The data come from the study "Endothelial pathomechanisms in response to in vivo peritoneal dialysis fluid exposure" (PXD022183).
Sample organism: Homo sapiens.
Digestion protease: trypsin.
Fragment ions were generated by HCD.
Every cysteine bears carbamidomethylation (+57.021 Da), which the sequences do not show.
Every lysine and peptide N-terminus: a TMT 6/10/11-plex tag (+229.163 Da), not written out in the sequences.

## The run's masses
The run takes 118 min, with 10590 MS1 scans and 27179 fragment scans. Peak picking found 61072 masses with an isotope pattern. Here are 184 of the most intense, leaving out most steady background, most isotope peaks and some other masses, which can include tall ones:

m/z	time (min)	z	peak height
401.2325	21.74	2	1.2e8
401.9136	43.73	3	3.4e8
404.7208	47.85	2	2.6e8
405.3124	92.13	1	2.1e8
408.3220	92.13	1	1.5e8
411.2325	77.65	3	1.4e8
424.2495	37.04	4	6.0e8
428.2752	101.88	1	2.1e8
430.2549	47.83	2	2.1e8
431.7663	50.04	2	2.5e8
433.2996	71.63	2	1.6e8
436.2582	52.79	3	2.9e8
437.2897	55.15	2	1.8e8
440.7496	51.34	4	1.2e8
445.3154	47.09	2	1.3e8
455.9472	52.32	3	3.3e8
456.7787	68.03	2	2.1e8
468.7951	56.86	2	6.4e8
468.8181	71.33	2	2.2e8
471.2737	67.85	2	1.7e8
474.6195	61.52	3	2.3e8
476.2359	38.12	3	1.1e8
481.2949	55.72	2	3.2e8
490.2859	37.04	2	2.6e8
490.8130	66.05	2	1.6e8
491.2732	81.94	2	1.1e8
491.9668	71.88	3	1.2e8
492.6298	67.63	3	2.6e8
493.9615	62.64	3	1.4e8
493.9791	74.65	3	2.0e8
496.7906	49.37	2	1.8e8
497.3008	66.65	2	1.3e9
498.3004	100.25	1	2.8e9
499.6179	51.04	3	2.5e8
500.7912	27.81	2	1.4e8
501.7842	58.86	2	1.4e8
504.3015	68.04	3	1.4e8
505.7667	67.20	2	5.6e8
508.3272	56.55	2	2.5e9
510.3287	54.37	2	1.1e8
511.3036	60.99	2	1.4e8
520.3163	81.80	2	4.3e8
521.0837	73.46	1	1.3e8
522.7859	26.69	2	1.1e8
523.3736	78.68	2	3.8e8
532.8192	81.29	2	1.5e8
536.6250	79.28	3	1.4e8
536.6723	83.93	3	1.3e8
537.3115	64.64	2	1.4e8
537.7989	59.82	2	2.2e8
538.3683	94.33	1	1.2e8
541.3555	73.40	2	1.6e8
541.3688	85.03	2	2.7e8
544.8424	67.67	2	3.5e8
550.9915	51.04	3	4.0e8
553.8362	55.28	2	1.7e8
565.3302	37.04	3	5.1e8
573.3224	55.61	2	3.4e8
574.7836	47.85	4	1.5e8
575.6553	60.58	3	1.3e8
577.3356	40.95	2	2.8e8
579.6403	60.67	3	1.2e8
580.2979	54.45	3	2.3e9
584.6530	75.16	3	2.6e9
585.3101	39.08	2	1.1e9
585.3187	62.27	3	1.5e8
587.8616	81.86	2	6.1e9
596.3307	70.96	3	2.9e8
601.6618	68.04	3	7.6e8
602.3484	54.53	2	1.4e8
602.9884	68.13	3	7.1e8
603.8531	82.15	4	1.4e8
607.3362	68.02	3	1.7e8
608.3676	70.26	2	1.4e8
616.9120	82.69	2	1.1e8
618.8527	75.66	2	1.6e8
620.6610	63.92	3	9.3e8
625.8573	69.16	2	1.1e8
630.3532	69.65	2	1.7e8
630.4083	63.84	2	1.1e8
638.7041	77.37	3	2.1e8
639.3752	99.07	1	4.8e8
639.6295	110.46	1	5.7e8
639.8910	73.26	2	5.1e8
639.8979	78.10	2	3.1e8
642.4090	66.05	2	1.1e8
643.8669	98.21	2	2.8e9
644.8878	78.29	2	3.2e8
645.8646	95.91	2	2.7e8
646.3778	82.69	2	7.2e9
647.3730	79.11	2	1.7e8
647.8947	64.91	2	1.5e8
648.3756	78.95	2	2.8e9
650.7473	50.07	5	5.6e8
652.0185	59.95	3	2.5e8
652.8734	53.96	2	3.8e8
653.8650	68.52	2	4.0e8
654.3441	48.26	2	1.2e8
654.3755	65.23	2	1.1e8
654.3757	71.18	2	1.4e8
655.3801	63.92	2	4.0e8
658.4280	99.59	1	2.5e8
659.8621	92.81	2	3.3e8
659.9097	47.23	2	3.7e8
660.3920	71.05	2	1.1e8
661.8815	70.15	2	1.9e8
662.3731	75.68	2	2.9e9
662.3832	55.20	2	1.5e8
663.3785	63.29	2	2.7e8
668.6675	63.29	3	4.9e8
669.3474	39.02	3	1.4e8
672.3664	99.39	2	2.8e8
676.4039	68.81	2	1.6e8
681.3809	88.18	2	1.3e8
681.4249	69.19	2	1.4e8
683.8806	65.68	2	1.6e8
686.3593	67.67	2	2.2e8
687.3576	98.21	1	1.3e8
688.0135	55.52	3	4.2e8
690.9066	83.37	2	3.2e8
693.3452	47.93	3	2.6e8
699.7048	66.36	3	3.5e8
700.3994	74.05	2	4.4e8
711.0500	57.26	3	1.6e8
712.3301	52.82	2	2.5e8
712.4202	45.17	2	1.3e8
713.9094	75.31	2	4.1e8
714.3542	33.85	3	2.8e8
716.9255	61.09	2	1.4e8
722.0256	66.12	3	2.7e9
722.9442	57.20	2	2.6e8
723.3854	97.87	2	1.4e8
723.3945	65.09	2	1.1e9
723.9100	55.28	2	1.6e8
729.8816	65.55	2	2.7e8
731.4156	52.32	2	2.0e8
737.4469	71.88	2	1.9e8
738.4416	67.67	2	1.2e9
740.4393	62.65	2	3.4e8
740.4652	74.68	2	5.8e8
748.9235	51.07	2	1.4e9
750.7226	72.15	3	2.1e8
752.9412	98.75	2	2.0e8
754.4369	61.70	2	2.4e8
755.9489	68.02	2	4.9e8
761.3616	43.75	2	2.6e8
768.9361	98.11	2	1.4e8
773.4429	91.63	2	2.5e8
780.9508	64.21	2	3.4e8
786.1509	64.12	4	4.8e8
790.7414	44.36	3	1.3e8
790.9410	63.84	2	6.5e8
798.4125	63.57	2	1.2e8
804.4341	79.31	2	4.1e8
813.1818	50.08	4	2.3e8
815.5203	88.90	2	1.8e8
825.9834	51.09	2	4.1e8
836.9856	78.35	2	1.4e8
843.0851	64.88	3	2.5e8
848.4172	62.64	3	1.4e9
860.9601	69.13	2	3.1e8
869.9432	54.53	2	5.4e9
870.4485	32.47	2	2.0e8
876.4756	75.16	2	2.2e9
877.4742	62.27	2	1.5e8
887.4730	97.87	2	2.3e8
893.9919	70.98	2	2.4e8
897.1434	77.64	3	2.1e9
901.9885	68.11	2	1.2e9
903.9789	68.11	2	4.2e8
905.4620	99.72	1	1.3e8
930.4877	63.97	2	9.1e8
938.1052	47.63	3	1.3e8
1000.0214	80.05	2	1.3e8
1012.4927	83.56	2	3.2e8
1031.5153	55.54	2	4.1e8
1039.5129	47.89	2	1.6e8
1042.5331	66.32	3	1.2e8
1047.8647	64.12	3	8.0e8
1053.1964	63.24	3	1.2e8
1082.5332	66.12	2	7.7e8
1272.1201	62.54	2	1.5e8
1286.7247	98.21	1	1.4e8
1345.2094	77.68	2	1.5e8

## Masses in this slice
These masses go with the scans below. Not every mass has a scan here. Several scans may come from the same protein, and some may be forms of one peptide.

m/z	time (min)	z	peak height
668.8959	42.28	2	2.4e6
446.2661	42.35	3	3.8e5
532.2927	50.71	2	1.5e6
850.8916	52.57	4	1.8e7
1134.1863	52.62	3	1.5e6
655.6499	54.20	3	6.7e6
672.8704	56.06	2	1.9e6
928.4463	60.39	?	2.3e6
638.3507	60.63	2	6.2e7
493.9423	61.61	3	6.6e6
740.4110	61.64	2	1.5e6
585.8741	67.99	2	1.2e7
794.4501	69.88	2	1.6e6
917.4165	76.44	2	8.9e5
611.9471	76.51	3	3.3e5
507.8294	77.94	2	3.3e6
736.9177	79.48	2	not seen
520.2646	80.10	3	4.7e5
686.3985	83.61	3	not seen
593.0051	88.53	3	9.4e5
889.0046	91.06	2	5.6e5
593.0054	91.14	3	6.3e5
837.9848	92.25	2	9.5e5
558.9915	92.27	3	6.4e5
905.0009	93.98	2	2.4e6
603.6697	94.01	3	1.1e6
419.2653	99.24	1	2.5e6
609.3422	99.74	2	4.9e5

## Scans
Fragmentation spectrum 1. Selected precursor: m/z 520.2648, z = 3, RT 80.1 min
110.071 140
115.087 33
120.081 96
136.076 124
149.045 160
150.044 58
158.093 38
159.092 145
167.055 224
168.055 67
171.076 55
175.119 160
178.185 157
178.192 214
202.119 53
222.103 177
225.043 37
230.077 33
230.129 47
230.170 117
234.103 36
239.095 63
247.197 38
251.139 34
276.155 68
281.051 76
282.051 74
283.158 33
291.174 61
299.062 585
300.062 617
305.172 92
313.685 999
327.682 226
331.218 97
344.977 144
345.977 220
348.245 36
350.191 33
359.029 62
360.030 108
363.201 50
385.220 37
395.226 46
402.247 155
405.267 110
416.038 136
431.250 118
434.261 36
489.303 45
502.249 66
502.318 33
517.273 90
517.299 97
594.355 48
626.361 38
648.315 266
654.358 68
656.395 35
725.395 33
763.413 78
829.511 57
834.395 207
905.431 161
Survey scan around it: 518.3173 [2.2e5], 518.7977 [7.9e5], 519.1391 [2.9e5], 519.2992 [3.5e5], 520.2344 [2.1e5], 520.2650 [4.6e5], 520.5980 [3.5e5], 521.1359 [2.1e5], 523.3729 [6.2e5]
Fragment matches:
* 110.071 = immonium H
* 158.093 = y1-NH3
* 159.092 = immonium W
* 175.119 = y1
* 230.170 = whole tag
* 327.682 = b3^2
* 331.218 = b1
* 363.201 = b4^2
* 385.220 = y3-NH3
* 402.247 = y3
* 489.303 = a2
* 517.273 = y4
* 517.299 = b2
* 626.361 = a3
* 648.315 = y5
* 654.358 = b3
* 725.395 = b4
* 834.395 = y6
* 905.431 = y7
Potential peptides:
1. TWHAWMDNIR 0.99
Protein: Valine--tRNA ligase (VARS1, P26640)

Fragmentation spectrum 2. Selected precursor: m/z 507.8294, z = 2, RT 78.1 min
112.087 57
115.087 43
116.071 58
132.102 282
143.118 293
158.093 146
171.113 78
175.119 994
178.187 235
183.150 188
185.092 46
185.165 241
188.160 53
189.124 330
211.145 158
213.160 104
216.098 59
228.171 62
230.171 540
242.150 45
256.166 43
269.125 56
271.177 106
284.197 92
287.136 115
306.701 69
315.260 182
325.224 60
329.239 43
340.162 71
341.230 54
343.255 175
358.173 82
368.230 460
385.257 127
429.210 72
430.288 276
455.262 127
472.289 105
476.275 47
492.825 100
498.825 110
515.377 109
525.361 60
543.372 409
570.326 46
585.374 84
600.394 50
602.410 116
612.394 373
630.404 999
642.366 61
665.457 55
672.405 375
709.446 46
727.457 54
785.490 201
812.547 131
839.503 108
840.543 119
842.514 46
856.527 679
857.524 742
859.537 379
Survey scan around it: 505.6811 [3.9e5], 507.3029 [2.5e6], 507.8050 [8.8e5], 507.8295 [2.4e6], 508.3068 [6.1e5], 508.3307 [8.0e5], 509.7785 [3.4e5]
Fragment matches:
* 112.087 = immonium R-NH3
* 158.093 = y1-NH3
* 175.119 = y1
* 183.150 = internal-PL-CO
* 185.092 = internal-SP
* 211.145 = internal-PL
* 230.171 = whole tag
* 271.177 = y2-NH3
* 315.260 = a1
* 343.255 = b1
* 368.230 = y3-NH3
* 385.257 = y3
* 430.288 = b2
* 455.262 = y4-NH3
* 472.289 = y4
* 498.825 = precursor-H2O^2
* 515.377 = a3
* 525.361 = b3-H2O
* 543.372 = b3
* 585.374 = y5
* 602.410 = a4
* 612.394 = b4-H2O
* 630.404 = b4
* 672.405 = y6
* 709.446 = b5-H2O
* 727.457 = b5
* 812.547 = a6
* 840.543 = b6
Potential peptides:
1. LSLSPLR 0.99
Protein: Microtubule-associated protein 1S (MAP1S, Q66K74)

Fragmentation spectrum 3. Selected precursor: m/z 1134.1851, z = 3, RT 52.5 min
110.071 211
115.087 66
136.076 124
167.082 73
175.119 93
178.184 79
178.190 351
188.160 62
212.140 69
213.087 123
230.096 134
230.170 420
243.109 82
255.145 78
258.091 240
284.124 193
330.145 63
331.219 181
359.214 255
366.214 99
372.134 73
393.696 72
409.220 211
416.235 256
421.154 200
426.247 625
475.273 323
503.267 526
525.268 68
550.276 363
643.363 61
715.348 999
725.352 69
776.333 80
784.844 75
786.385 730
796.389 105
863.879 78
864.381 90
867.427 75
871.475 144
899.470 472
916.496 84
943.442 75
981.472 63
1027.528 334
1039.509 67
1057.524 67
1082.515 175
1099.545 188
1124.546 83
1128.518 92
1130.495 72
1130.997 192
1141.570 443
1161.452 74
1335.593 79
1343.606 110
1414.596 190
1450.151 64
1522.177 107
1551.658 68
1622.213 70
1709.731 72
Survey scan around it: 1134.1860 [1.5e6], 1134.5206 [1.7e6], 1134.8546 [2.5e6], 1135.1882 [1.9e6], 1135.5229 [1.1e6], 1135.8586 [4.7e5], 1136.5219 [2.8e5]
Fragment matches:
* 110.071 = immonium H
* 136.076 = immonium Y
* 175.119 = y1
* 213.087 = internal-PD
* 230.096 = internal-PC-CO
* 230.170 = whole tag
* 243.109 = internal-QN
* 255.145 = y2-NH3
* 258.091 = internal-PC
* 284.124 = internal-PDA
* 331.219 = a1
* 359.214 = b1
* 372.134 = internal-NPC
* 409.220 = y4-NH3
* 416.235 = b2
* 421.154 = internal-PCY
* 426.247 = y4
* 475.273 = a3
* 503.267 = b3
* 525.268 = internal-PDALQ
* 550.276 = y10^2
* 715.348 = b5
* 725.352 = y6-NH3
* 776.333 = y14-NH3^2
* 784.844 = y14^2
* 786.385 = b6
* 796.389 = y7-NH3
* 863.879 = y16^2
* 864.381 = y16^2 isotope
* 867.427 = y8-NH3
* 871.475 = a7
* 899.470 = b7
* 981.472 = y9-NH3
* 1027.528 = b8
* 1082.515 = y10-NH3
* 1099.545 = y10
* 1124.546 = b9-NH3
* 1128.518 = precursor-NH3^3
* 1130.495 = y20^2
* 1130.997 = y20^2 isotope
* 1141.570 = b9
* 1343.606 = y24^2
* 1414.596 = y13-NH3
* 1551.658 = y14-NH3
* 1709.731 = y16-NH3
Potential peptides:
1. EGSPDALQNPCYIGTHGCDTNAACRPGPR 0.90
Protein: Nidogen-1 (NID1, P14543)

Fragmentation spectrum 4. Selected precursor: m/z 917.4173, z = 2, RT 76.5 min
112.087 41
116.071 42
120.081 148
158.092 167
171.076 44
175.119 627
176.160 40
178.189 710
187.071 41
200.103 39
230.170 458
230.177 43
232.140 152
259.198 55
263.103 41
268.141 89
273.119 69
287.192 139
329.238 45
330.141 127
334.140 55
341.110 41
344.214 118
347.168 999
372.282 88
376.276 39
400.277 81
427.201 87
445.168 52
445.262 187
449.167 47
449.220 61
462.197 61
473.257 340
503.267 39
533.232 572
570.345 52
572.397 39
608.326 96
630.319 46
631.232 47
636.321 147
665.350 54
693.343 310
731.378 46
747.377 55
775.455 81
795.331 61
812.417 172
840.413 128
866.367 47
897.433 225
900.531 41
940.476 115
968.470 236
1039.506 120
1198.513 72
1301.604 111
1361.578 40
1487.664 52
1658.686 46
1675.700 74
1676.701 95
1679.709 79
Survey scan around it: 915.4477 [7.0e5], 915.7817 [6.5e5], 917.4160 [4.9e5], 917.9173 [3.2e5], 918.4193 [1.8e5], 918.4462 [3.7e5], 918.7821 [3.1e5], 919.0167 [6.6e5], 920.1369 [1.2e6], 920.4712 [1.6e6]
Fragment matches:
* 112.087 = immonium R-NH3
* 120.081 = immonium F
* 158.092 = y1-NH3
* 175.119 = y1
* 187.071 = internal-GE
* 200.103 = internal-GAA
* 230.170 = whole tag
* 259.198 = a1
* 263.103 = internal-FD
* 273.119 = y2-NH3
* 287.192 = b1
* 330.141 = y3-NH3
* 334.140 = internal-AFD
* 344.214 = b2
* 347.168 = y3
* 445.168 = y4-NH3
* 445.262 = a3
* 449.167 = internal-FDAD
* 462.197 = y4
* 473.257 = b3
* 533.232 = y5
* 608.326 = a4
* 631.232 = y6-NH3
* 636.321 = b4
* 665.350 = a5
* 693.343 = b5
* 795.331 = y7
* 812.417 = a6
* 840.413 = b6
* 866.367 = y8
* 897.433 = b7
* 940.476 = a8
* 968.470 = b8
* 1039.506 = b9
* 1198.513 = y12
* 1301.604 = b11
* 1361.578 = y13
* 1487.664 = b13
Potential peptides:
1. GGEYGFGAAFDADGDR 0.99
Protein: Phosphoglucomutase-like protein 5 (PGM5, Q15124)

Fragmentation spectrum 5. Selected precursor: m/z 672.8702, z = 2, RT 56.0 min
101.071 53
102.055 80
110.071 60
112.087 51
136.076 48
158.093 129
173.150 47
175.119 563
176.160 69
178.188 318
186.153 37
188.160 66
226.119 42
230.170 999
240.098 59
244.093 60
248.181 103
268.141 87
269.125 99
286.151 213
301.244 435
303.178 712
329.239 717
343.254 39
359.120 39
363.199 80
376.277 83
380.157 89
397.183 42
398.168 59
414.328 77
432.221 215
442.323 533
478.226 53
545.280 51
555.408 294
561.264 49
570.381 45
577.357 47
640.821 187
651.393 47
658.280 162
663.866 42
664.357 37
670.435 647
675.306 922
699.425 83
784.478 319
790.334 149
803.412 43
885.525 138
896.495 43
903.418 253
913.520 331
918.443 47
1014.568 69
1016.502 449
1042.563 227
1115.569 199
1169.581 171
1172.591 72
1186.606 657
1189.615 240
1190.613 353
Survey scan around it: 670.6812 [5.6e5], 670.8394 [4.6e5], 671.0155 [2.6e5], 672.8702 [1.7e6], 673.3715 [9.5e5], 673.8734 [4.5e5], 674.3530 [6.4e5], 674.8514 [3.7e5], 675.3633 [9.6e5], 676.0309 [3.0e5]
Fragment matches:
* 101.071 = immonium Q
* 102.055 = immonium E
* 112.087 = immonium R-NH3
* 158.093 = y1-NH3
* 175.119 = y1
* 230.170 = whole tag
* 244.093 = internal-NE
* 286.151 = y2-NH3
* 301.244 = a1
* 303.178 = y2
* 329.239 = b1
* 359.120 = internal-DNE
* 414.328 = a2
* 432.221 = y3
* 442.323 = b2
* 555.408 = b3
* 561.264 = y4
* 658.280 = y5-NH3
* 663.866 = precursor-H2O^2
* 664.357 = precursor-NH3^2
* 670.435 = b4
* 675.306 = y5
* 784.478 = b5
* 790.334 = y6
* 885.525 = a6
* 896.495 = b6-NH3
* 903.418 = y7
* 913.520 = b6
* 1014.568 = a7
* 1016.502 = y8
* 1042.563 = b7
Potential peptides:
1. VILDNEEQR 0.99
Protein: E3 ubiquitin-protein ligase TRIM22 (TRIM22, Q8IYM9)

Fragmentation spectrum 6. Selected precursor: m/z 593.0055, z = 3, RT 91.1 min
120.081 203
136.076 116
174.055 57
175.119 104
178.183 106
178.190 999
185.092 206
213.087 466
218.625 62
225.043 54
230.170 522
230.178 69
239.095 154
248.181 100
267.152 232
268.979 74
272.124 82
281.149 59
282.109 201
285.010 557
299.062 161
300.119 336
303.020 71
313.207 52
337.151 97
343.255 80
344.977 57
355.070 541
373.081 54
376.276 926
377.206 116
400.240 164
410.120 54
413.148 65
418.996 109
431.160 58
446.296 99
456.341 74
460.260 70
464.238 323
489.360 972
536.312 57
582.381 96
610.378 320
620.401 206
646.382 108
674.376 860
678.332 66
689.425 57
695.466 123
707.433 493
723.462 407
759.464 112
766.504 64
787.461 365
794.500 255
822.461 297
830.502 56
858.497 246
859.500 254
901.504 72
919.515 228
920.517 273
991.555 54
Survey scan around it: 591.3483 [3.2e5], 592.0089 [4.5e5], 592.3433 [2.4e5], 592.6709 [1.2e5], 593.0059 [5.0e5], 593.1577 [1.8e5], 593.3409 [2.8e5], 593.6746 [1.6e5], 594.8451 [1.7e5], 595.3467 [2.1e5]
Fragment matches:
* 230.170 = whole tag
* 282.109 = internal-PDS-H2O
* 300.119 = internal-PDS
* 376.276 = y1
* 377.206 = b1
* 400.240 = b2-CH4SO
* 431.160 = internal-PDSM
* 460.260 = y6^2
* 464.238 = b2
* 489.360 = y2
* 610.378 = b4-CH4SO
* 620.401 = y3
* 646.382 = a4
* 674.376 = b4
* 689.425 = y4-H2O
* 707.433 = y4
* 723.462 = b5-CH4SO
* 759.464 = a5
* 787.461 = b5
* 794.500 = b6-CH4SO
* 822.461 = y5
* 830.502 = a6
* 858.497 = b6
* 859.500 = b6 isotope
* 901.504 = y6-H2O
* 919.515 = y6
Potential peptides:
1. M[Oxidation]SPLLAPDSMLK 0.99
Protein: Hormone-sensitive lipase (LIPE, Q05469)

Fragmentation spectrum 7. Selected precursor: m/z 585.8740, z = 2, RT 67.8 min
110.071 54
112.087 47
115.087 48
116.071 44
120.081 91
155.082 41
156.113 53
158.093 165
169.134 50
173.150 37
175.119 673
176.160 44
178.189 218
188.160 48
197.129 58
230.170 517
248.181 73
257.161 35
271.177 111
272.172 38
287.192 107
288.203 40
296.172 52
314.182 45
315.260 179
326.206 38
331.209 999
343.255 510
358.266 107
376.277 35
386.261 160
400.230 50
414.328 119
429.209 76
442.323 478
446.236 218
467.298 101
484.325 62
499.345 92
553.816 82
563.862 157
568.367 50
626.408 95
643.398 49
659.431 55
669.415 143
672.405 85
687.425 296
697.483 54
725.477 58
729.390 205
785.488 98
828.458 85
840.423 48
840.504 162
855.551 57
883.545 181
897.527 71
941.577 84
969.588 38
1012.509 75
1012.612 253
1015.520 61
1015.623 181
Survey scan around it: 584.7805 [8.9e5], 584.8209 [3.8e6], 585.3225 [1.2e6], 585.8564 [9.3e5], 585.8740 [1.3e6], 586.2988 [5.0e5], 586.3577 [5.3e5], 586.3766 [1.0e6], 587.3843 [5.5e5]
Fragment matches:
* 112.087 = immonium R-NH3
* 158.093 = y1-NH3
* 175.119 = y1
* 230.170 = whole tag
* 271.177 = y2-NH3
* 287.192 = b1
* 288.203 = y2
* 358.266 = a2
* 386.261 = b2
* 467.298 = y4-NH3
* 484.325 = y4
* 499.345 = b3
* 568.367 = b4-H2O
* 659.431 = a5
* 669.415 = b5-H2O
* 672.405 = y6
* 687.425 = b5
* 785.488 = y7
* 855.551 = a7
* 883.545 = b7
Potential peptides:
1. GVISTPVIR 0.99
Protein: Constitutive coactivator of PPAR-gamma-like protein 1 (FAM120A, Q9NZB2)

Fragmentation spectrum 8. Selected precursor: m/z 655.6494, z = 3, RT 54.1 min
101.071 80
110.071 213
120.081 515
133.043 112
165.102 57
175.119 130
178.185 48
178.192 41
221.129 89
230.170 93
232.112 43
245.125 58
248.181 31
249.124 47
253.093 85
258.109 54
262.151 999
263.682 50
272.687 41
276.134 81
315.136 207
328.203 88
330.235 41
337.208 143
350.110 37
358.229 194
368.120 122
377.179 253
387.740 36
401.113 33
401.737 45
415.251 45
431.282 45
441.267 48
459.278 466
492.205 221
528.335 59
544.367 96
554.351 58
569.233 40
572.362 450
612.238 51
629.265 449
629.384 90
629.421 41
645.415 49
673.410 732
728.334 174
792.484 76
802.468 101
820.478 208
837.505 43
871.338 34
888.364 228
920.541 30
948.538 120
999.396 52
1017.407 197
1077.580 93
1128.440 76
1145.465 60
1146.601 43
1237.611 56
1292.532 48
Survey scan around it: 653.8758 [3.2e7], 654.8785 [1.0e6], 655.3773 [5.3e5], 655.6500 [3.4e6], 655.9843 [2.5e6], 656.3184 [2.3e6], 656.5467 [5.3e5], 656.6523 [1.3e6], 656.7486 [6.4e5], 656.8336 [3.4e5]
Fragment matches:
* 101.071 = immonium Q
* 110.071 = immonium H
* 120.081 = immonium F
* 133.043 = immonium C(cam)
* 175.119 = y1
* 221.129 = internal-TF-CO
* 230.170 = whole tag
* 245.125 = y2-NH3
* 249.124 = internal-TF
* 253.093 = internal-HD
* 258.109 = internal-QE
* 262.151 = y2
* 276.134 = internal-FQ
* 315.136 = y5^2
* 330.235 = a1
* 358.229 = b1
* 368.120 = internal-HDD
* 377.179 = y3
* 431.282 = a2
* 441.267 = b2-H2O
* 459.278 = b2
* 492.205 = y4
* 544.367 = a3
* 554.351 = b3-H2O
* 572.362 = b3
* 612.238 = y5-NH3
* 629.265 = y5
* 645.415 = a4
* 673.410 = b4
* 728.334 = y6
* 792.484 = a5
* 802.468 = b5-H2O
* 820.478 = b5
* 871.338 = y7-NH3
* 888.364 = y7
* 920.541 = a6
* 948.538 = b6
* 999.396 = y8-H2O
* 1017.407 = y8
* 1077.580 = b7
* 1128.440 = y9-NH3
* 1145.465 = y9
* 1237.611 = b8
* 1292.532 = y10
Potential peptides:
1. QTITFQECVHDDSR 0.99
Protein: Nidogen-1 (NID1, P14543)

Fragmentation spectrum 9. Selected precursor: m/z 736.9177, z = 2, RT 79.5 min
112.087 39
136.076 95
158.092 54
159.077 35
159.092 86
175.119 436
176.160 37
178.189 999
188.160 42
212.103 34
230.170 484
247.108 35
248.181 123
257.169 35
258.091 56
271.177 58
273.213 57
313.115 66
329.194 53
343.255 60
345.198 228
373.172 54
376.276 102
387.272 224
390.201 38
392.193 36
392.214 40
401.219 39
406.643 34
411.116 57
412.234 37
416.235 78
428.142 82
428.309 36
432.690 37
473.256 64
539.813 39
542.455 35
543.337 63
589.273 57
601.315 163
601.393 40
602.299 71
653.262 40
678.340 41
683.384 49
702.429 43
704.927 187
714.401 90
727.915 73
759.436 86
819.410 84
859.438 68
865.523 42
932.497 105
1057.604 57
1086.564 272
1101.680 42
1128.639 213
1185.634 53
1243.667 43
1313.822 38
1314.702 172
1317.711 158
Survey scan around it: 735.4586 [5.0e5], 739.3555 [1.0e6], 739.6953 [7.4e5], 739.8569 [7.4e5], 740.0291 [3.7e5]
Fragment matches:
* 112.087 = immonium R-NH3
* 158.092 = y1-NH3
* 175.119 = y1
* 230.170 = whole tag
* 271.177 = y2-NH3
* 345.198 = b1
* 373.172 = internal-SGLN[Deamidated]
* 387.272 = y3
* 416.235 = b2
* 473.256 = b3
* 601.315 = b4
* 714.401 = b5
* 727.915 = precursor-H2O^2
* 759.436 = y7
* 1057.604 = y10
* 1086.564 = b9
* 1128.639 = y11
* 1185.634 = b10
Potential peptides:
1. DAGQISGLN[Deamidated]VLR 0.90
Protein: Stress-70 protein, mitochondrial (HSPA9, P38646)

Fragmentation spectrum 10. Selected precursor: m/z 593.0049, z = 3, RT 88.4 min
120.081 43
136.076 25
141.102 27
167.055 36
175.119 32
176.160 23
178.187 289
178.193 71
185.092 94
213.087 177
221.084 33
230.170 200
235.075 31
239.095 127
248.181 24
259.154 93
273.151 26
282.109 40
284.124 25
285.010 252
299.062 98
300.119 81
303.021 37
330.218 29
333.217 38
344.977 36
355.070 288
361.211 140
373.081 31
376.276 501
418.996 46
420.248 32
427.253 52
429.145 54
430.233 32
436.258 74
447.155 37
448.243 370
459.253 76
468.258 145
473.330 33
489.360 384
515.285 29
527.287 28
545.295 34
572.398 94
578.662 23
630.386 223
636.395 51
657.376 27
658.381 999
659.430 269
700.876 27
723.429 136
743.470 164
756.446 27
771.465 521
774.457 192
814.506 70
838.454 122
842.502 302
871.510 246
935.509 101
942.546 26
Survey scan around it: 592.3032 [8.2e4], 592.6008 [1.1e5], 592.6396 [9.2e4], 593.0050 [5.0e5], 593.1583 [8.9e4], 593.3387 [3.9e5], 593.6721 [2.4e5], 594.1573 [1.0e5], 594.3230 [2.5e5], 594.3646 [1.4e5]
Fragment matches:
* 185.092 = internal-SP
* 213.087 = internal-PD
* 230.170 = whole tag
* 235.075 = internal-SM[Oxidation]
* 282.109 = internal-PDS-H2O
* 284.124 = internal-APD
* 300.119 = internal-PDS
* 333.217 = a1
* 361.211 = b1
* 376.276 = y1
* 420.248 = a2
* 430.233 = b2-H2O
* 436.258 = y6-CH4SO^2
* 447.155 = internal-PDSM[Oxidation]
* 448.243 = b2
* 459.253 = y6-H2O^2
* 468.258 = y6^2
* 489.360 = y2
* 527.287 = b3-H2O
* 545.295 = b3
* 572.398 = y3-CH4SO
* 630.386 = a4
* 636.395 = y3
* 658.381 = b4
* 659.430 = y4-CH4SO
* 723.429 = y4
* 743.470 = a5
* 771.465 = b5
* 774.457 = y5-CH4SO
* 814.506 = a6
* 838.454 = y5
* 842.502 = b6
* 871.510 = y6-CH4SO
* 935.509 = y6
* 942.546 = y7-CH4SO
Potential peptides:
1. MSPLLAPDSM[Oxidation]LK 0.99
Protein: Hormone-sensitive lipase (LIPE, Q05469)

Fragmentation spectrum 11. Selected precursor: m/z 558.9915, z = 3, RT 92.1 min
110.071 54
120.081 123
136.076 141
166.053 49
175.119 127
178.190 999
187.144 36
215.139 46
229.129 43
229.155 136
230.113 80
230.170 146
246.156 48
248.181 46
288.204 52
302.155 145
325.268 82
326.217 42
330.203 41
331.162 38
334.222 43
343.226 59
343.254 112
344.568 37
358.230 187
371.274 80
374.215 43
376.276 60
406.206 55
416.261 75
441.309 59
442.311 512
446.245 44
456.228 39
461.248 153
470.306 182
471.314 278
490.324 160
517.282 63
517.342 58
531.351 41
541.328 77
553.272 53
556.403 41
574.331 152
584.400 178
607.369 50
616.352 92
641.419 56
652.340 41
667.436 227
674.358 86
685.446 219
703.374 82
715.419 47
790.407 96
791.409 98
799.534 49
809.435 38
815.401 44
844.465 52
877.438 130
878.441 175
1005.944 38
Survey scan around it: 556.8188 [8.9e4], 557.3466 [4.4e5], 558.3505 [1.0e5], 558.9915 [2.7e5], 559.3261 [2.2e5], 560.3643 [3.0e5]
Fragment matches:
* 175.119 = y1
* 229.129 = y2-NH3
* 230.170 = whole tag
* 246.156 = y2
* 358.230 = b1
* 374.215 = y3
* 441.309 = internal-LLTL
* 461.248 = y4
* 471.314 = b2
* 556.403 = a3
* 574.331 = y5
* 584.400 = b3
* 667.436 = b4-H2O
* 685.446 = b4
* 703.374 = y6
* 790.407 = y7
* 791.409 = y7 isotope
* 877.438 = y8
Potential peptides:
1. QLLTLSSELSQAR 0.99
Protein: Ezrin (EZR, P15311)

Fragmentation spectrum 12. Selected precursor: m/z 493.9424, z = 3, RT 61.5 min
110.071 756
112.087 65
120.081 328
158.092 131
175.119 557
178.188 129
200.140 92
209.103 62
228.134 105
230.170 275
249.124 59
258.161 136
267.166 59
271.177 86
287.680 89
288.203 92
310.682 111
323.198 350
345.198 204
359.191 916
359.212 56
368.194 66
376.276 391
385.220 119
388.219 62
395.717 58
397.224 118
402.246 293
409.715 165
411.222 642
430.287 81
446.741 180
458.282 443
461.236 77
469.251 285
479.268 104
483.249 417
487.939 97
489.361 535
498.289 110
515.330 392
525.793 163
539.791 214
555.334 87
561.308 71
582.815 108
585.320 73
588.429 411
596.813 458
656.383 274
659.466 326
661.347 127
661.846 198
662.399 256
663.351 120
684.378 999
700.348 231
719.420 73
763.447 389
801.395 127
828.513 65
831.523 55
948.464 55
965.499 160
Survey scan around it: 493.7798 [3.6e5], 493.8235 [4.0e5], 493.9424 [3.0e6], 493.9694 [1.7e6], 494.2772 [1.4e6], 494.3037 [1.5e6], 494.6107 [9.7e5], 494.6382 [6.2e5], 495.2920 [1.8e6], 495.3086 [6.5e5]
Fragment matches:
* 112.087 = immonium R-NH3
* 120.081 = immonium F
* 158.092 = y1-NH3
* 175.119 = y1
* 200.140 = internal-IN-CO
* 228.134 = internal-IN
* 230.170 = whole tag
* 249.124 = internal-TF
* 258.161 = b2^2
* 271.177 = y2-NH3
* 288.203 = y2
* 359.191 = b4^2
* 359.212 = b1
* 385.220 = y3-NH3
* 402.246 = y3
* 409.715 = b5^2
* 483.249 = b6^2
* 487.939 = precursor-H2O^3
* 498.289 = b2-NH3
* 515.330 = y4
* 539.791 = b7^2
* 561.308 = y9^2
* 585.320 = b3-NH3
* 596.813 = b8^2
* 662.399 = y5
* 700.348 = b4-NH3
* 763.447 = y6
* 801.395 = b5-NH3
* 948.464 = b6-NH3
* 965.499 = b6
Potential peptides:
1. ERSDTFINLR 0.99
Protein: Calpain-2 catalytic subunit (CAPN2, P17655)
Probable second peptide in the scan: DLPEHAVLK, 3+, precursor 493.97. Ions: y1 376.276, b2 458.282, y2 489.361, b3 555.334, y3 588.429, y4 659.466, b4 684.378

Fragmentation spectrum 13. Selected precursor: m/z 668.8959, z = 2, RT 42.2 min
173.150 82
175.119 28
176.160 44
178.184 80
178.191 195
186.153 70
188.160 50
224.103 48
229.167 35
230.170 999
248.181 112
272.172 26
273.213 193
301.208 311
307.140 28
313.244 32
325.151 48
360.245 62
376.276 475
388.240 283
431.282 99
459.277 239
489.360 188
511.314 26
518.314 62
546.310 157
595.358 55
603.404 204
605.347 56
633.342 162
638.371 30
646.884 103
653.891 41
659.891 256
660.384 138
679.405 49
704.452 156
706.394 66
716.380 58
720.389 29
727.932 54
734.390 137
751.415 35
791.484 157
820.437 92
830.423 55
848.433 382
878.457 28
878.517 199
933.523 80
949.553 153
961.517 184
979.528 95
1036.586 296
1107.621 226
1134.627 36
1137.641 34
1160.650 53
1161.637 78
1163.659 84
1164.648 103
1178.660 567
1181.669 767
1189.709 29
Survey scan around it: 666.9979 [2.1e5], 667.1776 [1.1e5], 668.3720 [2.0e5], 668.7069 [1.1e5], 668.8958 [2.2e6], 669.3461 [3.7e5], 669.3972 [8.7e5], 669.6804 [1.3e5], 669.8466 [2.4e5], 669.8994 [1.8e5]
Fragment matches:
* 230.170 = whole tag
* 273.213 = a1
* 301.208 = b1
* 360.245 = a2
* 376.276 = y1
* 388.240 = b2
* 431.282 = a3
* 459.277 = b3
* 489.360 = y2
* 518.314 = a4
* 546.310 = b4
* 603.404 = y3
* 605.347 = a5
* 633.342 = b5
* 659.891 = precursor-H2O^2
* 660.384 = precursor-NH3^2
* 704.452 = y4
* 706.394 = a6
* 716.380 = b6-H2O
* 734.390 = b6
* 791.484 = y5
* 820.437 = a7
* 830.423 = b7-H2O
* 848.433 = b7
* 878.517 = y6
* 933.523 = a8
* 949.553 = y7
* 961.517 = b8
* 1036.586 = y8
Potential peptides:
1. ASASSTNLK 0.99
Protein: Citrate synthase, mitochondrial (CS, O75390)

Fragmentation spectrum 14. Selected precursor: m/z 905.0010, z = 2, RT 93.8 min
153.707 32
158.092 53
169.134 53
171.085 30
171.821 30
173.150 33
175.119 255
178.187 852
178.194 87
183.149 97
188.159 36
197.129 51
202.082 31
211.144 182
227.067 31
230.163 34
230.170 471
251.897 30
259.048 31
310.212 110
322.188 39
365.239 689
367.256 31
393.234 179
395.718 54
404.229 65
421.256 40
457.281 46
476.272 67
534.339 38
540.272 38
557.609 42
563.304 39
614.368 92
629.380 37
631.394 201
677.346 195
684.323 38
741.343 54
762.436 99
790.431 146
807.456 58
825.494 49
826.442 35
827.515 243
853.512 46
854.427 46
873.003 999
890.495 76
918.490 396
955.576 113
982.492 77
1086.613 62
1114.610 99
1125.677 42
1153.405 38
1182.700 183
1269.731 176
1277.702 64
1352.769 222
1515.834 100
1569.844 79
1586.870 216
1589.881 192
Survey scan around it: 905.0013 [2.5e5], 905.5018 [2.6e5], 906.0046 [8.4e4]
Fragment matches:
* 158.092 = y1-NH3
* 175.119 = y1
* 202.082 = internal-SGG
* 230.170 = whole tag
* 310.212 = internal-VPI
* 322.188 = y2
* 365.239 = a1
* 393.234 = b1
* 404.229 = y3-NH3
* 421.256 = y3
* 457.281 = internal-PIVF
* 476.272 = b2-CH4SO
* 534.339 = y4
* 540.272 = b2
* 563.304 = b3-CH4SO
* 614.368 = y5-NH3
* 631.394 = y5
* 677.346 = b5-CH4SO
* 684.323 = b4
* 741.343 = b5
* 790.431 = b6-CH4SO
* 827.515 = y7
* 854.427 = b6
* 873.003 = precursor-CH4SO^2
* 918.490 = b7-CH4SO
* 955.576 = y8
* 982.492 = b7
* 1114.610 = b9-CH4SO
* 1125.677 = y10
* 1182.700 = y11
* 1269.731 = y12
* 1352.769 = y13-CH4SO
Potential peptides:
1. YM[Oxidation]SGGLQPVPIVFR 0.99
Protein: Pyruvate dehydrogenase E1 component subunit beta, mitochondrial (PDHB, P11177)

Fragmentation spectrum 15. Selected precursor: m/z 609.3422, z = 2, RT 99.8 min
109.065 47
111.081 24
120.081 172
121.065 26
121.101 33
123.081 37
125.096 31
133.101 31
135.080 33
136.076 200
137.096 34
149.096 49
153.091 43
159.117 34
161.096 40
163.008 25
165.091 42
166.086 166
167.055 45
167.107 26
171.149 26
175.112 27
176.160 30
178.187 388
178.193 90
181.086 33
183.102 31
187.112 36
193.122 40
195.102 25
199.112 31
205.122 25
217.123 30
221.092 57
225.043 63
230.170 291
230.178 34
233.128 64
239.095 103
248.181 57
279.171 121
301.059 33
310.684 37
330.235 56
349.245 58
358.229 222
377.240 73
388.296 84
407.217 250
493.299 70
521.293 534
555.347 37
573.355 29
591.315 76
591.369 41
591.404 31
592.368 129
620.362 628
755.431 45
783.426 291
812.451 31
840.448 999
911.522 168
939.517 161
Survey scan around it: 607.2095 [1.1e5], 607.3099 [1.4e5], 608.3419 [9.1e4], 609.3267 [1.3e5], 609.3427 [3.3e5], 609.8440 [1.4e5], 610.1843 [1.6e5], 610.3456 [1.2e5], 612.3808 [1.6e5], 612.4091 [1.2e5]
Fragment matches:
* 120.081 = immonium F
* 136.076 = immonium Y
* 166.086 = y1
* 221.092 = internal-YG
* 230.170 = whole tag
* 279.171 = y2
* 330.235 = a1
* 358.229 = b1
* 493.299 = a2
* 521.293 = b2
* 592.368 = a3
* 620.362 = b3
* 755.431 = a4
* 783.426 = b4
* 812.451 = a5
* 840.448 = b5
* 911.522 = a6
* 939.517 = b6
Potential peptides:
1. QYVYGVLF 0.99
Protein: Constitutive coactivator of PPAR-gamma-like protein 1 (FAM120A, Q9NZB2) (or a close relative)

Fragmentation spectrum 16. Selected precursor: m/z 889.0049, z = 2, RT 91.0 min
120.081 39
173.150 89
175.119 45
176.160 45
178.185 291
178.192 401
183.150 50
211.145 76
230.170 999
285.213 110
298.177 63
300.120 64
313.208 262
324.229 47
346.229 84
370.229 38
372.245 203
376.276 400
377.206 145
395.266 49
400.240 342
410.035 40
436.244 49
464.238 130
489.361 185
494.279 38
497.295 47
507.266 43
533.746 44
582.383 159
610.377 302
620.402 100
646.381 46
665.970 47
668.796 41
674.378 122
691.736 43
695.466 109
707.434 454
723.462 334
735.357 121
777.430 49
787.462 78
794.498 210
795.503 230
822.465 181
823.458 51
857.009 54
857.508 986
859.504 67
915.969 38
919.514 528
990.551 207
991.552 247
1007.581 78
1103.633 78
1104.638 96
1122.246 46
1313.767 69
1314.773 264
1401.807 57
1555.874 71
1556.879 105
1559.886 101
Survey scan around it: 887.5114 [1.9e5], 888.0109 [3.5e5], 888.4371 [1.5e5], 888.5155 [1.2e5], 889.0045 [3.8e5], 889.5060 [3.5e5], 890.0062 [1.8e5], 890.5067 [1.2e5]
Same neutral mass as scan 6, at another charge and at about the same time. The peaks in common include scan 6's b4, b5, y1, y2, y3, y4, y5 and y6.
Fragment matches:
* 230.170 = whole tag
* 298.177 = internal-SPL
* 300.120 = internal-PDS
* 324.229 = internal-PLL
* 376.276 = y1
* 377.206 = b1
* 395.266 = internal-PLLA
* 400.240 = b2-CH4SO
* 436.244 = a2
* 464.238 = b2
* 489.361 = y2
* 497.295 = b3-CH4SO
* 610.377 = b4-CH4SO
* 620.402 = y3
* 646.381 = a4
* 674.378 = b4
* 707.434 = y4
* 723.462 = b5-CH4SO
* 787.462 = b5
* 794.498 = b6-CH4SO
* 822.465 = y5
* 857.009 = precursor-CH4SO^2
* 919.514 = y6
* 990.551 = y7
* 991.552 = y7 isotope
* 1103.633 = y8
* 1104.638 = y8 isotope
* 1313.767 = y10
Potential peptides:
1. M[Oxidation]SPLLAPDSMLK 0.99
Protein: Hormone-sensitive lipase (LIPE, Q05469)

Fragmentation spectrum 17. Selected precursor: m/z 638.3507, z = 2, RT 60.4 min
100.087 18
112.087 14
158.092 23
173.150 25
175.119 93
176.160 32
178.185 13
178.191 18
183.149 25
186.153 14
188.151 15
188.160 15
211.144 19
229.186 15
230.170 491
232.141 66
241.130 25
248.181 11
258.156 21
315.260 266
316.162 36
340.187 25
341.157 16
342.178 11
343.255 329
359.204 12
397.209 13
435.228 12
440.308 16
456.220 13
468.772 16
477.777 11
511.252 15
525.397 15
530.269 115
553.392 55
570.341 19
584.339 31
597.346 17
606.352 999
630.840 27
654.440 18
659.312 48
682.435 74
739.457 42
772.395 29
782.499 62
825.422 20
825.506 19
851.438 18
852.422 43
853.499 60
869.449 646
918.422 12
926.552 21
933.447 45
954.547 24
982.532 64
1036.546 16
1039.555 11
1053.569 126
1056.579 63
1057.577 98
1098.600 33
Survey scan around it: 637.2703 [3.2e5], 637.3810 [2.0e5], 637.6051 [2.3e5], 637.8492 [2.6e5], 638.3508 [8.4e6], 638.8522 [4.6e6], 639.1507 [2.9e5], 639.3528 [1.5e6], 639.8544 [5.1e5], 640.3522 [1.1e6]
Fragment matches:
* 112.087 = immonium R-NH3
* 158.092 = y1-NH3
* 175.119 = y1
* 230.170 = whole tag
* 258.156 = y2-CH4SO
* 315.260 = a1
* 340.187 = internal-PLE
* 343.255 = b1
* 359.204 = y3-CH4SO
* 397.209 = internal-PLEG
* 440.308 = b2
* 511.252 = internal-PLEGN
* 525.397 = a3
* 530.269 = y5-CH4SO
* 553.392 = b3
* 606.352 = precursor-CH4SO^2
* 654.440 = a4
* 659.312 = y6-CH4SO
* 682.435 = b4
* 739.457 = b5
* 772.395 = y7-CH4SO
* 825.506 = a6
* 853.499 = b6
* 869.449 = y8-CH4SO
* 926.552 = a7
* 933.447 = y8
* 954.547 = b7
Potential peptides:
1. LPLEGNTM[Oxidation]R 0.99
Protein: Nidogen-1 (NID1, P14543)

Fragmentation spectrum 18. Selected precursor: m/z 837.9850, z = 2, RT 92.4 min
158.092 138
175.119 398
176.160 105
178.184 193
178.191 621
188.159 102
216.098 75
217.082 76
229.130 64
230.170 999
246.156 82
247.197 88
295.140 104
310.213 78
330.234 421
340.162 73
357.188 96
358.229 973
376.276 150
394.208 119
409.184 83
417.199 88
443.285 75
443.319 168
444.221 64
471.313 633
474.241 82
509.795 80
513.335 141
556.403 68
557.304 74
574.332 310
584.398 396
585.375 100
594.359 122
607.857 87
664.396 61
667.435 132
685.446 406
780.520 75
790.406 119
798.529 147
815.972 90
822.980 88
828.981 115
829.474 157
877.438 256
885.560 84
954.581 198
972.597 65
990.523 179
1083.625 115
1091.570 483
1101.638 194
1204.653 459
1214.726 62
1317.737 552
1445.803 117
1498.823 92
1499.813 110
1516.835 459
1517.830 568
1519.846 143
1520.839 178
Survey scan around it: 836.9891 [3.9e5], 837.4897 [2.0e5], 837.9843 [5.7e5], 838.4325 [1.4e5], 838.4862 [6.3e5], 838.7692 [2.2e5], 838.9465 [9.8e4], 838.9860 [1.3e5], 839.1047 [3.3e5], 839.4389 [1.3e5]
The same neutral mass as scan 11, in a different charge state and at about the same time. Shared peaks include scan 11's b2, b3, b4, y1, y2, y5, y7 and y8.
Fragment matches:
* 158.092 = y1-NH3
* 175.119 = y1
* 216.098 = internal-SQ
* 217.082 = internal-SE
* 229.130 = y2-NH3
* 230.170 = whole tag
* 246.156 = y2
* 330.234 = a1
* 357.188 = y3-NH3
* 358.229 = b1
* 417.199 = internal-LSSE
* 443.319 = a2
* 444.221 = y4-NH3
* 471.313 = b2
* 556.403 = a3
* 557.304 = y5-NH3
* 574.332 = y5
* 584.398 = b3
* 667.435 = b4-H2O
* 685.446 = b4
* 780.520 = b5-H2O
* 790.406 = y7
* 798.529 = b5
* 828.981 = precursor-H2O^2
* 829.474 = precursor-NH3^2
* 877.438 = y8
* 885.560 = b6
* 954.581 = b7-H2O
* 972.597 = b7
* 990.523 = y9
* 1083.625 = b8-H2O
* 1091.570 = y10
* 1101.638 = b8
* 1204.653 = y11
* 1214.726 = b9
* 1317.737 = y12
Potential peptides:
1. QLLTLSSELSQAR 0.99
Protein: Ezrin (EZR, P15311)

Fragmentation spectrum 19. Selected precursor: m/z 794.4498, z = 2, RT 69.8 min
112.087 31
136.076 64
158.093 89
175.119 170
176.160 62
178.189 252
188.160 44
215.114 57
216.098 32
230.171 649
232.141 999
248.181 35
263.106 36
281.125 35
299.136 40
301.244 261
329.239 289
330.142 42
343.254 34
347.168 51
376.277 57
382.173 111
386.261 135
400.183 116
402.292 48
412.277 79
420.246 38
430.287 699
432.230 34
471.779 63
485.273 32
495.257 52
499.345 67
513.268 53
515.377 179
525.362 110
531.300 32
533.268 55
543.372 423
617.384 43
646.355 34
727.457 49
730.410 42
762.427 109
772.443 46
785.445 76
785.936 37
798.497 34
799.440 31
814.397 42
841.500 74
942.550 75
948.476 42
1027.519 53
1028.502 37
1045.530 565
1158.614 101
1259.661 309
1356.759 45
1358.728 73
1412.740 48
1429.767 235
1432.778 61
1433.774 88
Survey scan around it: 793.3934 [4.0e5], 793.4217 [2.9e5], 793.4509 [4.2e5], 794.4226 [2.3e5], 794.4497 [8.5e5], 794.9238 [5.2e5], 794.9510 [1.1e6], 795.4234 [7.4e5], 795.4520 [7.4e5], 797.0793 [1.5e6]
Fragment matches:
* 112.087 = immonium R-NH3
* 158.093 = y1-NH3
* 175.119 = y1
* 215.114 = y2-NH3
* 216.098 = internal-NT
* 230.171 = whole tag
* 232.141 = y2
* 281.125 = internal-PSN-H2O
* 299.136 = internal-PSN
* 301.244 = a1
* 329.239 = b1
* 330.142 = y3-NH3
* 347.168 = y3
* 400.183 = internal-PSNT
* 402.292 = a2
* 412.277 = b2-H2O
* 430.287 = b2
* 513.268 = internal-PSNTI
* 515.377 = a3
* 525.362 = b3-H2O
* 533.268 = y5
* 543.372 = b3
* 646.355 = y6
* 727.457 = b5
* 785.445 = precursor-H2O^2
* 785.936 = precursor-NH3^2
* 841.500 = b6
* 942.550 = b7
* 948.476 = y9
* 1027.519 = y10-H2O
* 1028.502 = y10-NH3
* 1045.530 = y10
* 1158.614 = y11
* 1259.661 = y12
* 1356.759 = b11
Potential peptides:
1. VTIPSNTISVN[Deamidated]GR 0.99
Protein: Cordon-bleu protein-like 1 (COBLL1, Q53SF7)

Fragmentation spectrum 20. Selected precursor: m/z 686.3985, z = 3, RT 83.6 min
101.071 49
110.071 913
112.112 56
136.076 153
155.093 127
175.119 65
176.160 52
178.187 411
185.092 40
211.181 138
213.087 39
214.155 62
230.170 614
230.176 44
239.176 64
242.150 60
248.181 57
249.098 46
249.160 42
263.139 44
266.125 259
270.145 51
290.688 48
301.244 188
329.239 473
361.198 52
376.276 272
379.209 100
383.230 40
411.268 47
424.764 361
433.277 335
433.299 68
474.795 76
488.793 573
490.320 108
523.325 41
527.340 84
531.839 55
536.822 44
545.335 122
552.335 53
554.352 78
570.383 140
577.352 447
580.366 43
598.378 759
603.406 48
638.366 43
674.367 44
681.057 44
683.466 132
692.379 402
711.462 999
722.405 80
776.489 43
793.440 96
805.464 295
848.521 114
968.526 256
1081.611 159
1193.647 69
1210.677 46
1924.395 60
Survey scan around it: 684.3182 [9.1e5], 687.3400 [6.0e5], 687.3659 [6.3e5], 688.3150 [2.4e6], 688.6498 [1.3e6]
Fragment matches:
* 101.071 = immonium Q
* 110.071 = immonium H
* 136.076 = immonium Y
* 214.155 = internal-QL-CO
* 230.170 = whole tag
* 242.150 = internal-QL
* 266.125 = internal-HQ
* 270.145 = internal-PTA
* 301.244 = a1
* 329.239 = b1
* 376.276 = y1
* 379.209 = internal-IHQ
* 383.230 = internal-PTAI
* 424.764 = b6^2
* 488.793 = b7^2
* 490.320 = y2
* 527.340 = b3
* 536.822 = b8-NH3^2
* 545.335 = b8^2
* 570.383 = a4
* 577.352 = y3
* 580.366 = b4-H2O
* 598.378 = b4
* 674.367 = y4-H2O
* 683.466 = a5
* 692.379 = y4
* 711.462 = b5
* 805.464 = y5
* 848.521 = b6
* 968.526 = y6
* 1081.611 = y7
Potential peptides:
1. VPTAIHQLYLDSNK 0.99
Protein: Prolargin (PRELP, P51888)

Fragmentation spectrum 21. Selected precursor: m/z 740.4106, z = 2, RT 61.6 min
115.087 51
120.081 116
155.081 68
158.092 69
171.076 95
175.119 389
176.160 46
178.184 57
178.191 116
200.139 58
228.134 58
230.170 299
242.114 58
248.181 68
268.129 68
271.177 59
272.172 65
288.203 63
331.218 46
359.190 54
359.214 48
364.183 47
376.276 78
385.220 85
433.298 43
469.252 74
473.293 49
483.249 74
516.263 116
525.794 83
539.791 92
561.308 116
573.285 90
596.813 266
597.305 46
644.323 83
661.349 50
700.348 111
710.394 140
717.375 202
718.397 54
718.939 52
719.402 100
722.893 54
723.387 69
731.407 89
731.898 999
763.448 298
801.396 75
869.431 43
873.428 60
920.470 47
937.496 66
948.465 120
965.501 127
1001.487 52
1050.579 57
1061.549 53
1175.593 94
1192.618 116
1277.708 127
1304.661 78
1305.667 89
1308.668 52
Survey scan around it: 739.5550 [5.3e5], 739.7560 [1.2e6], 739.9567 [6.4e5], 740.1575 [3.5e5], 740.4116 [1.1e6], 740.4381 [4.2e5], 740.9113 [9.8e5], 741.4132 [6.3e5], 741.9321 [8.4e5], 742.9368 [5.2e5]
The same neutral mass as scan 12, in a different charge state and at about the same time. Shared peaks include scan 12's b1, b6^2, b7^2, b8^2, y1, y2, y6 and y9^2.
Fragment matches:
* 120.081 = immonium F
* 158.092 = y1-NH3
* 175.119 = y1
* 200.139 = internal-IN-CO
* 228.134 = internal-IN
* 230.170 = whole tag
* 271.177 = y2-NH3
* 288.203 = y2
* 331.218 = a1
* 359.214 = b1
* 385.220 = y3-NH3
* 483.249 = b6^2
* 539.791 = b7^2
* 561.308 = y9^2
* 596.813 = b8^2
* 700.348 = b4-NH3
* 717.375 = b4
* 731.407 = precursor-H2O^2
* 731.898 = precursor-NH3^2
* 763.448 = y6
* 801.396 = b5-NH3
* 948.465 = b6-NH3
* 1061.549 = b7-NH3
* 1175.593 = b8-NH3
* 1192.618 = b8
Potential peptides:
1. ERSDTFINLR 0.99
Protein: Calpain-2 catalytic subunit (CAPN2, P17655)

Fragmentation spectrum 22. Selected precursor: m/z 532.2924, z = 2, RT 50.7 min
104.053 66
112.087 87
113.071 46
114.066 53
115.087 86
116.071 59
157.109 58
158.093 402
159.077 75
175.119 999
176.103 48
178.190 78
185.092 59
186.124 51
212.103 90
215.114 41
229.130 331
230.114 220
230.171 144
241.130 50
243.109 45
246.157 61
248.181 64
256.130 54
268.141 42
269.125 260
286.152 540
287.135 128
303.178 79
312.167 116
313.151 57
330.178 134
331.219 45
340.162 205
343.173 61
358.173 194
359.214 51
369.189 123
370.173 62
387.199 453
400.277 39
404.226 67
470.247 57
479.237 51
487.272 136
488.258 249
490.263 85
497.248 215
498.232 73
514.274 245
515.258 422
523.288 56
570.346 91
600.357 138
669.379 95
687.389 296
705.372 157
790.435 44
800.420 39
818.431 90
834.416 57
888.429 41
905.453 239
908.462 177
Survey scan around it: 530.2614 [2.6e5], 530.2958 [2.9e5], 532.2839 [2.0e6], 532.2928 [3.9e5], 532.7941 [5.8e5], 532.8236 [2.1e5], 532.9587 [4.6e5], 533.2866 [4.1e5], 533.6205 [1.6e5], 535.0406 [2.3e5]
Fragment matches:
* 104.053 = immonium M
* 112.087 = immonium R-NH3
* 157.109 = y1-H2O
* 158.093 = y1-NH3
* 175.119 = y1
* 229.130 = y2-NH3
* 230.171 = whole tag
* 246.157 = y2
* 331.219 = a1
* 359.214 = b1
* 487.272 = b3
* 523.288 = precursor-H2O^2
* 600.357 = b4
* 669.379 = b5-H2O
* 687.389 = b5
* 705.372 = y7
* 790.435 = a6
* 800.420 = b6-H2O
* 818.431 = b6
Potential peptides:
1. EGALSMAR 0.99
Protein: MYG1 exonuclease (MYG1, Q9HB07)

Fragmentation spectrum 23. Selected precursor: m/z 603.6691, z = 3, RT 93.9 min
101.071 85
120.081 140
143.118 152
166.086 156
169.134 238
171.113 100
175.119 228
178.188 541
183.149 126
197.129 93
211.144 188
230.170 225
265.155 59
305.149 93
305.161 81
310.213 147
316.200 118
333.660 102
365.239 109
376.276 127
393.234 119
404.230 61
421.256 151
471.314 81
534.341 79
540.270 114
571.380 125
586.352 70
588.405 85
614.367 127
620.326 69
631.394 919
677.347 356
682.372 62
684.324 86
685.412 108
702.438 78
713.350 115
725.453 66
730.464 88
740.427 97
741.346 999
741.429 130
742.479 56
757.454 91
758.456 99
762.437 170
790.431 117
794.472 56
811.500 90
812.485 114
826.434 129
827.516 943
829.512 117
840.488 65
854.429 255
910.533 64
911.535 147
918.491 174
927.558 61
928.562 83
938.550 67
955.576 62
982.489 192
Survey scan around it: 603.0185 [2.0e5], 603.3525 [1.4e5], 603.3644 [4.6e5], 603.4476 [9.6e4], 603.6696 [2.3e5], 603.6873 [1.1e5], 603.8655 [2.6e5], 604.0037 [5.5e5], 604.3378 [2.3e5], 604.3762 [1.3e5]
Same neutral mass as scan 14, in a different charge state and at about the same time. Recurring here: scan 14's b6, b7, y1, y3, y4, y5, y7 and y8.
Fragment matches:
* 101.071 = immonium Q
* 120.081 = immonium F
* 143.118 = internal-GL-CO
* 169.134 = internal-PV-CO
* 171.113 = internal-GL
* 175.119 = y1
* 183.149 = internal-PI-CO
* 197.129 = internal-PV
* 211.144 = internal-PI
* 230.170 = whole tag
* 305.161 = y2-NH3
* 310.213 = internal-VPI
* 316.200 = y5^2
* 365.239 = a1
* 393.234 = b1
* 404.230 = y3-NH3
* 421.256 = y3
* 534.341 = y4
* 540.270 = b2
* 614.367 = y5-NH3
* 620.326 = b4-CH4SO
* 631.394 = y5
* 677.347 = b5-CH4SO
* 684.324 = b4
* 713.350 = a5
* 730.464 = y6
* 741.346 = b5
* 790.431 = b6-CH4SO
* 826.434 = a6
* 827.516 = y7
* 854.429 = b6
* 918.491 = b7-CH4SO
* 938.550 = y8-NH3
* 955.576 = y8
* 982.489 = b7
Potential peptides:
1. YM[Oxidation]SGGLQPVPIVFR 0.99
Protein: Pyruvate dehydrogenase E1 component subunit beta, mitochondrial (PDHB, P11177)

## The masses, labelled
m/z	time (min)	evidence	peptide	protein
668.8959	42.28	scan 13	ASASSTNLK	CS
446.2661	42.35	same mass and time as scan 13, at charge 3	ASASSTNLK	CS
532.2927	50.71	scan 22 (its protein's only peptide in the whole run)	EGALSMAR	MYG1 (rests on one peptide)
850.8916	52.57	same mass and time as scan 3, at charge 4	EGSPDALQNPCYIGTHGCDTNAACRPGPR	NID1
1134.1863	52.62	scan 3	EGSPDALQNPCYIGTHGCDTNAACRPGPR	NID1
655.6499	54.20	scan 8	QTITFQECVHDDSR	NID1
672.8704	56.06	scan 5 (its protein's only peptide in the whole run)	VILDNEEQR	TRIM22 (rests on one peptide)
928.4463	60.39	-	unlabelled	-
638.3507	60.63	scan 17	LPLEGNTM[Oxidation]R	NID1
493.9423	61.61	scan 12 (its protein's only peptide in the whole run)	ERSDTFINLR	CAPN2 (rests on one peptide)
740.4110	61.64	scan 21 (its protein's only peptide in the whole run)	ERSDTFINLR	CAPN2 (rests on one peptide)
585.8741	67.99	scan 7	GVISTPVIR	FAM120A
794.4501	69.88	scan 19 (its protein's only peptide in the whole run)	VTIPSNTISVN[Deamidated]GR	COBLL1 (rests on one peptide)
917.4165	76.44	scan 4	GGEYGFGAAFDADGDR	PGM5
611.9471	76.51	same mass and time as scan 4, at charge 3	GGEYGFGAAFDADGDR	PGM5
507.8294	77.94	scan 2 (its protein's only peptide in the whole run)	LSLSPLR	MAP1S (rests on one peptide)
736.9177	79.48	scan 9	DAGQISGLN[Deamidated]VLR	HSPA9
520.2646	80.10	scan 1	TWHAWMDNIR	VARS1
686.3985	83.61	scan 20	VPTAIHQLYLDSNK	PRELP
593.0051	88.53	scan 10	MSPLLAPDSM[Oxidation]LK	LIPE
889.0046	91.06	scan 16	M[Oxidation]SPLLAPDSMLK	LIPE
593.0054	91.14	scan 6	M[Oxidation]SPLLAPDSMLK	LIPE
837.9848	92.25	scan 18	QLLTLSSELSQAR	EZR
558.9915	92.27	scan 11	QLLTLSSELSQAR	EZR
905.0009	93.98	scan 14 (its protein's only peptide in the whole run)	YM[Oxidation]SGGLQPVPIVFR	PDHB (rests on one peptide)
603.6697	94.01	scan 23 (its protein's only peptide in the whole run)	YM[Oxidation]SGGLQPVPIVFR	PDHB (rests on one peptide)
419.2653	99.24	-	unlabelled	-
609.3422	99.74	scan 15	QYVYGVLF	FAM120A (or a close relative)

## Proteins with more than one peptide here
- Scans 3, 8 and 17: 3 peptides of Nidogen-1 (NID1, P14543). These scans cover residues 611-624, 662-690 and 957-965 of its 1247 residues.
- Scans 7 and 15: 2 peptides of Constitutive coactivator of PPAR-gamma-like protein 1 (FAM120A, Q9NZB2). These scans cover residues 607-614 and 987-995 of its 1118 residues. 1 of the peptides could also come from a close relative.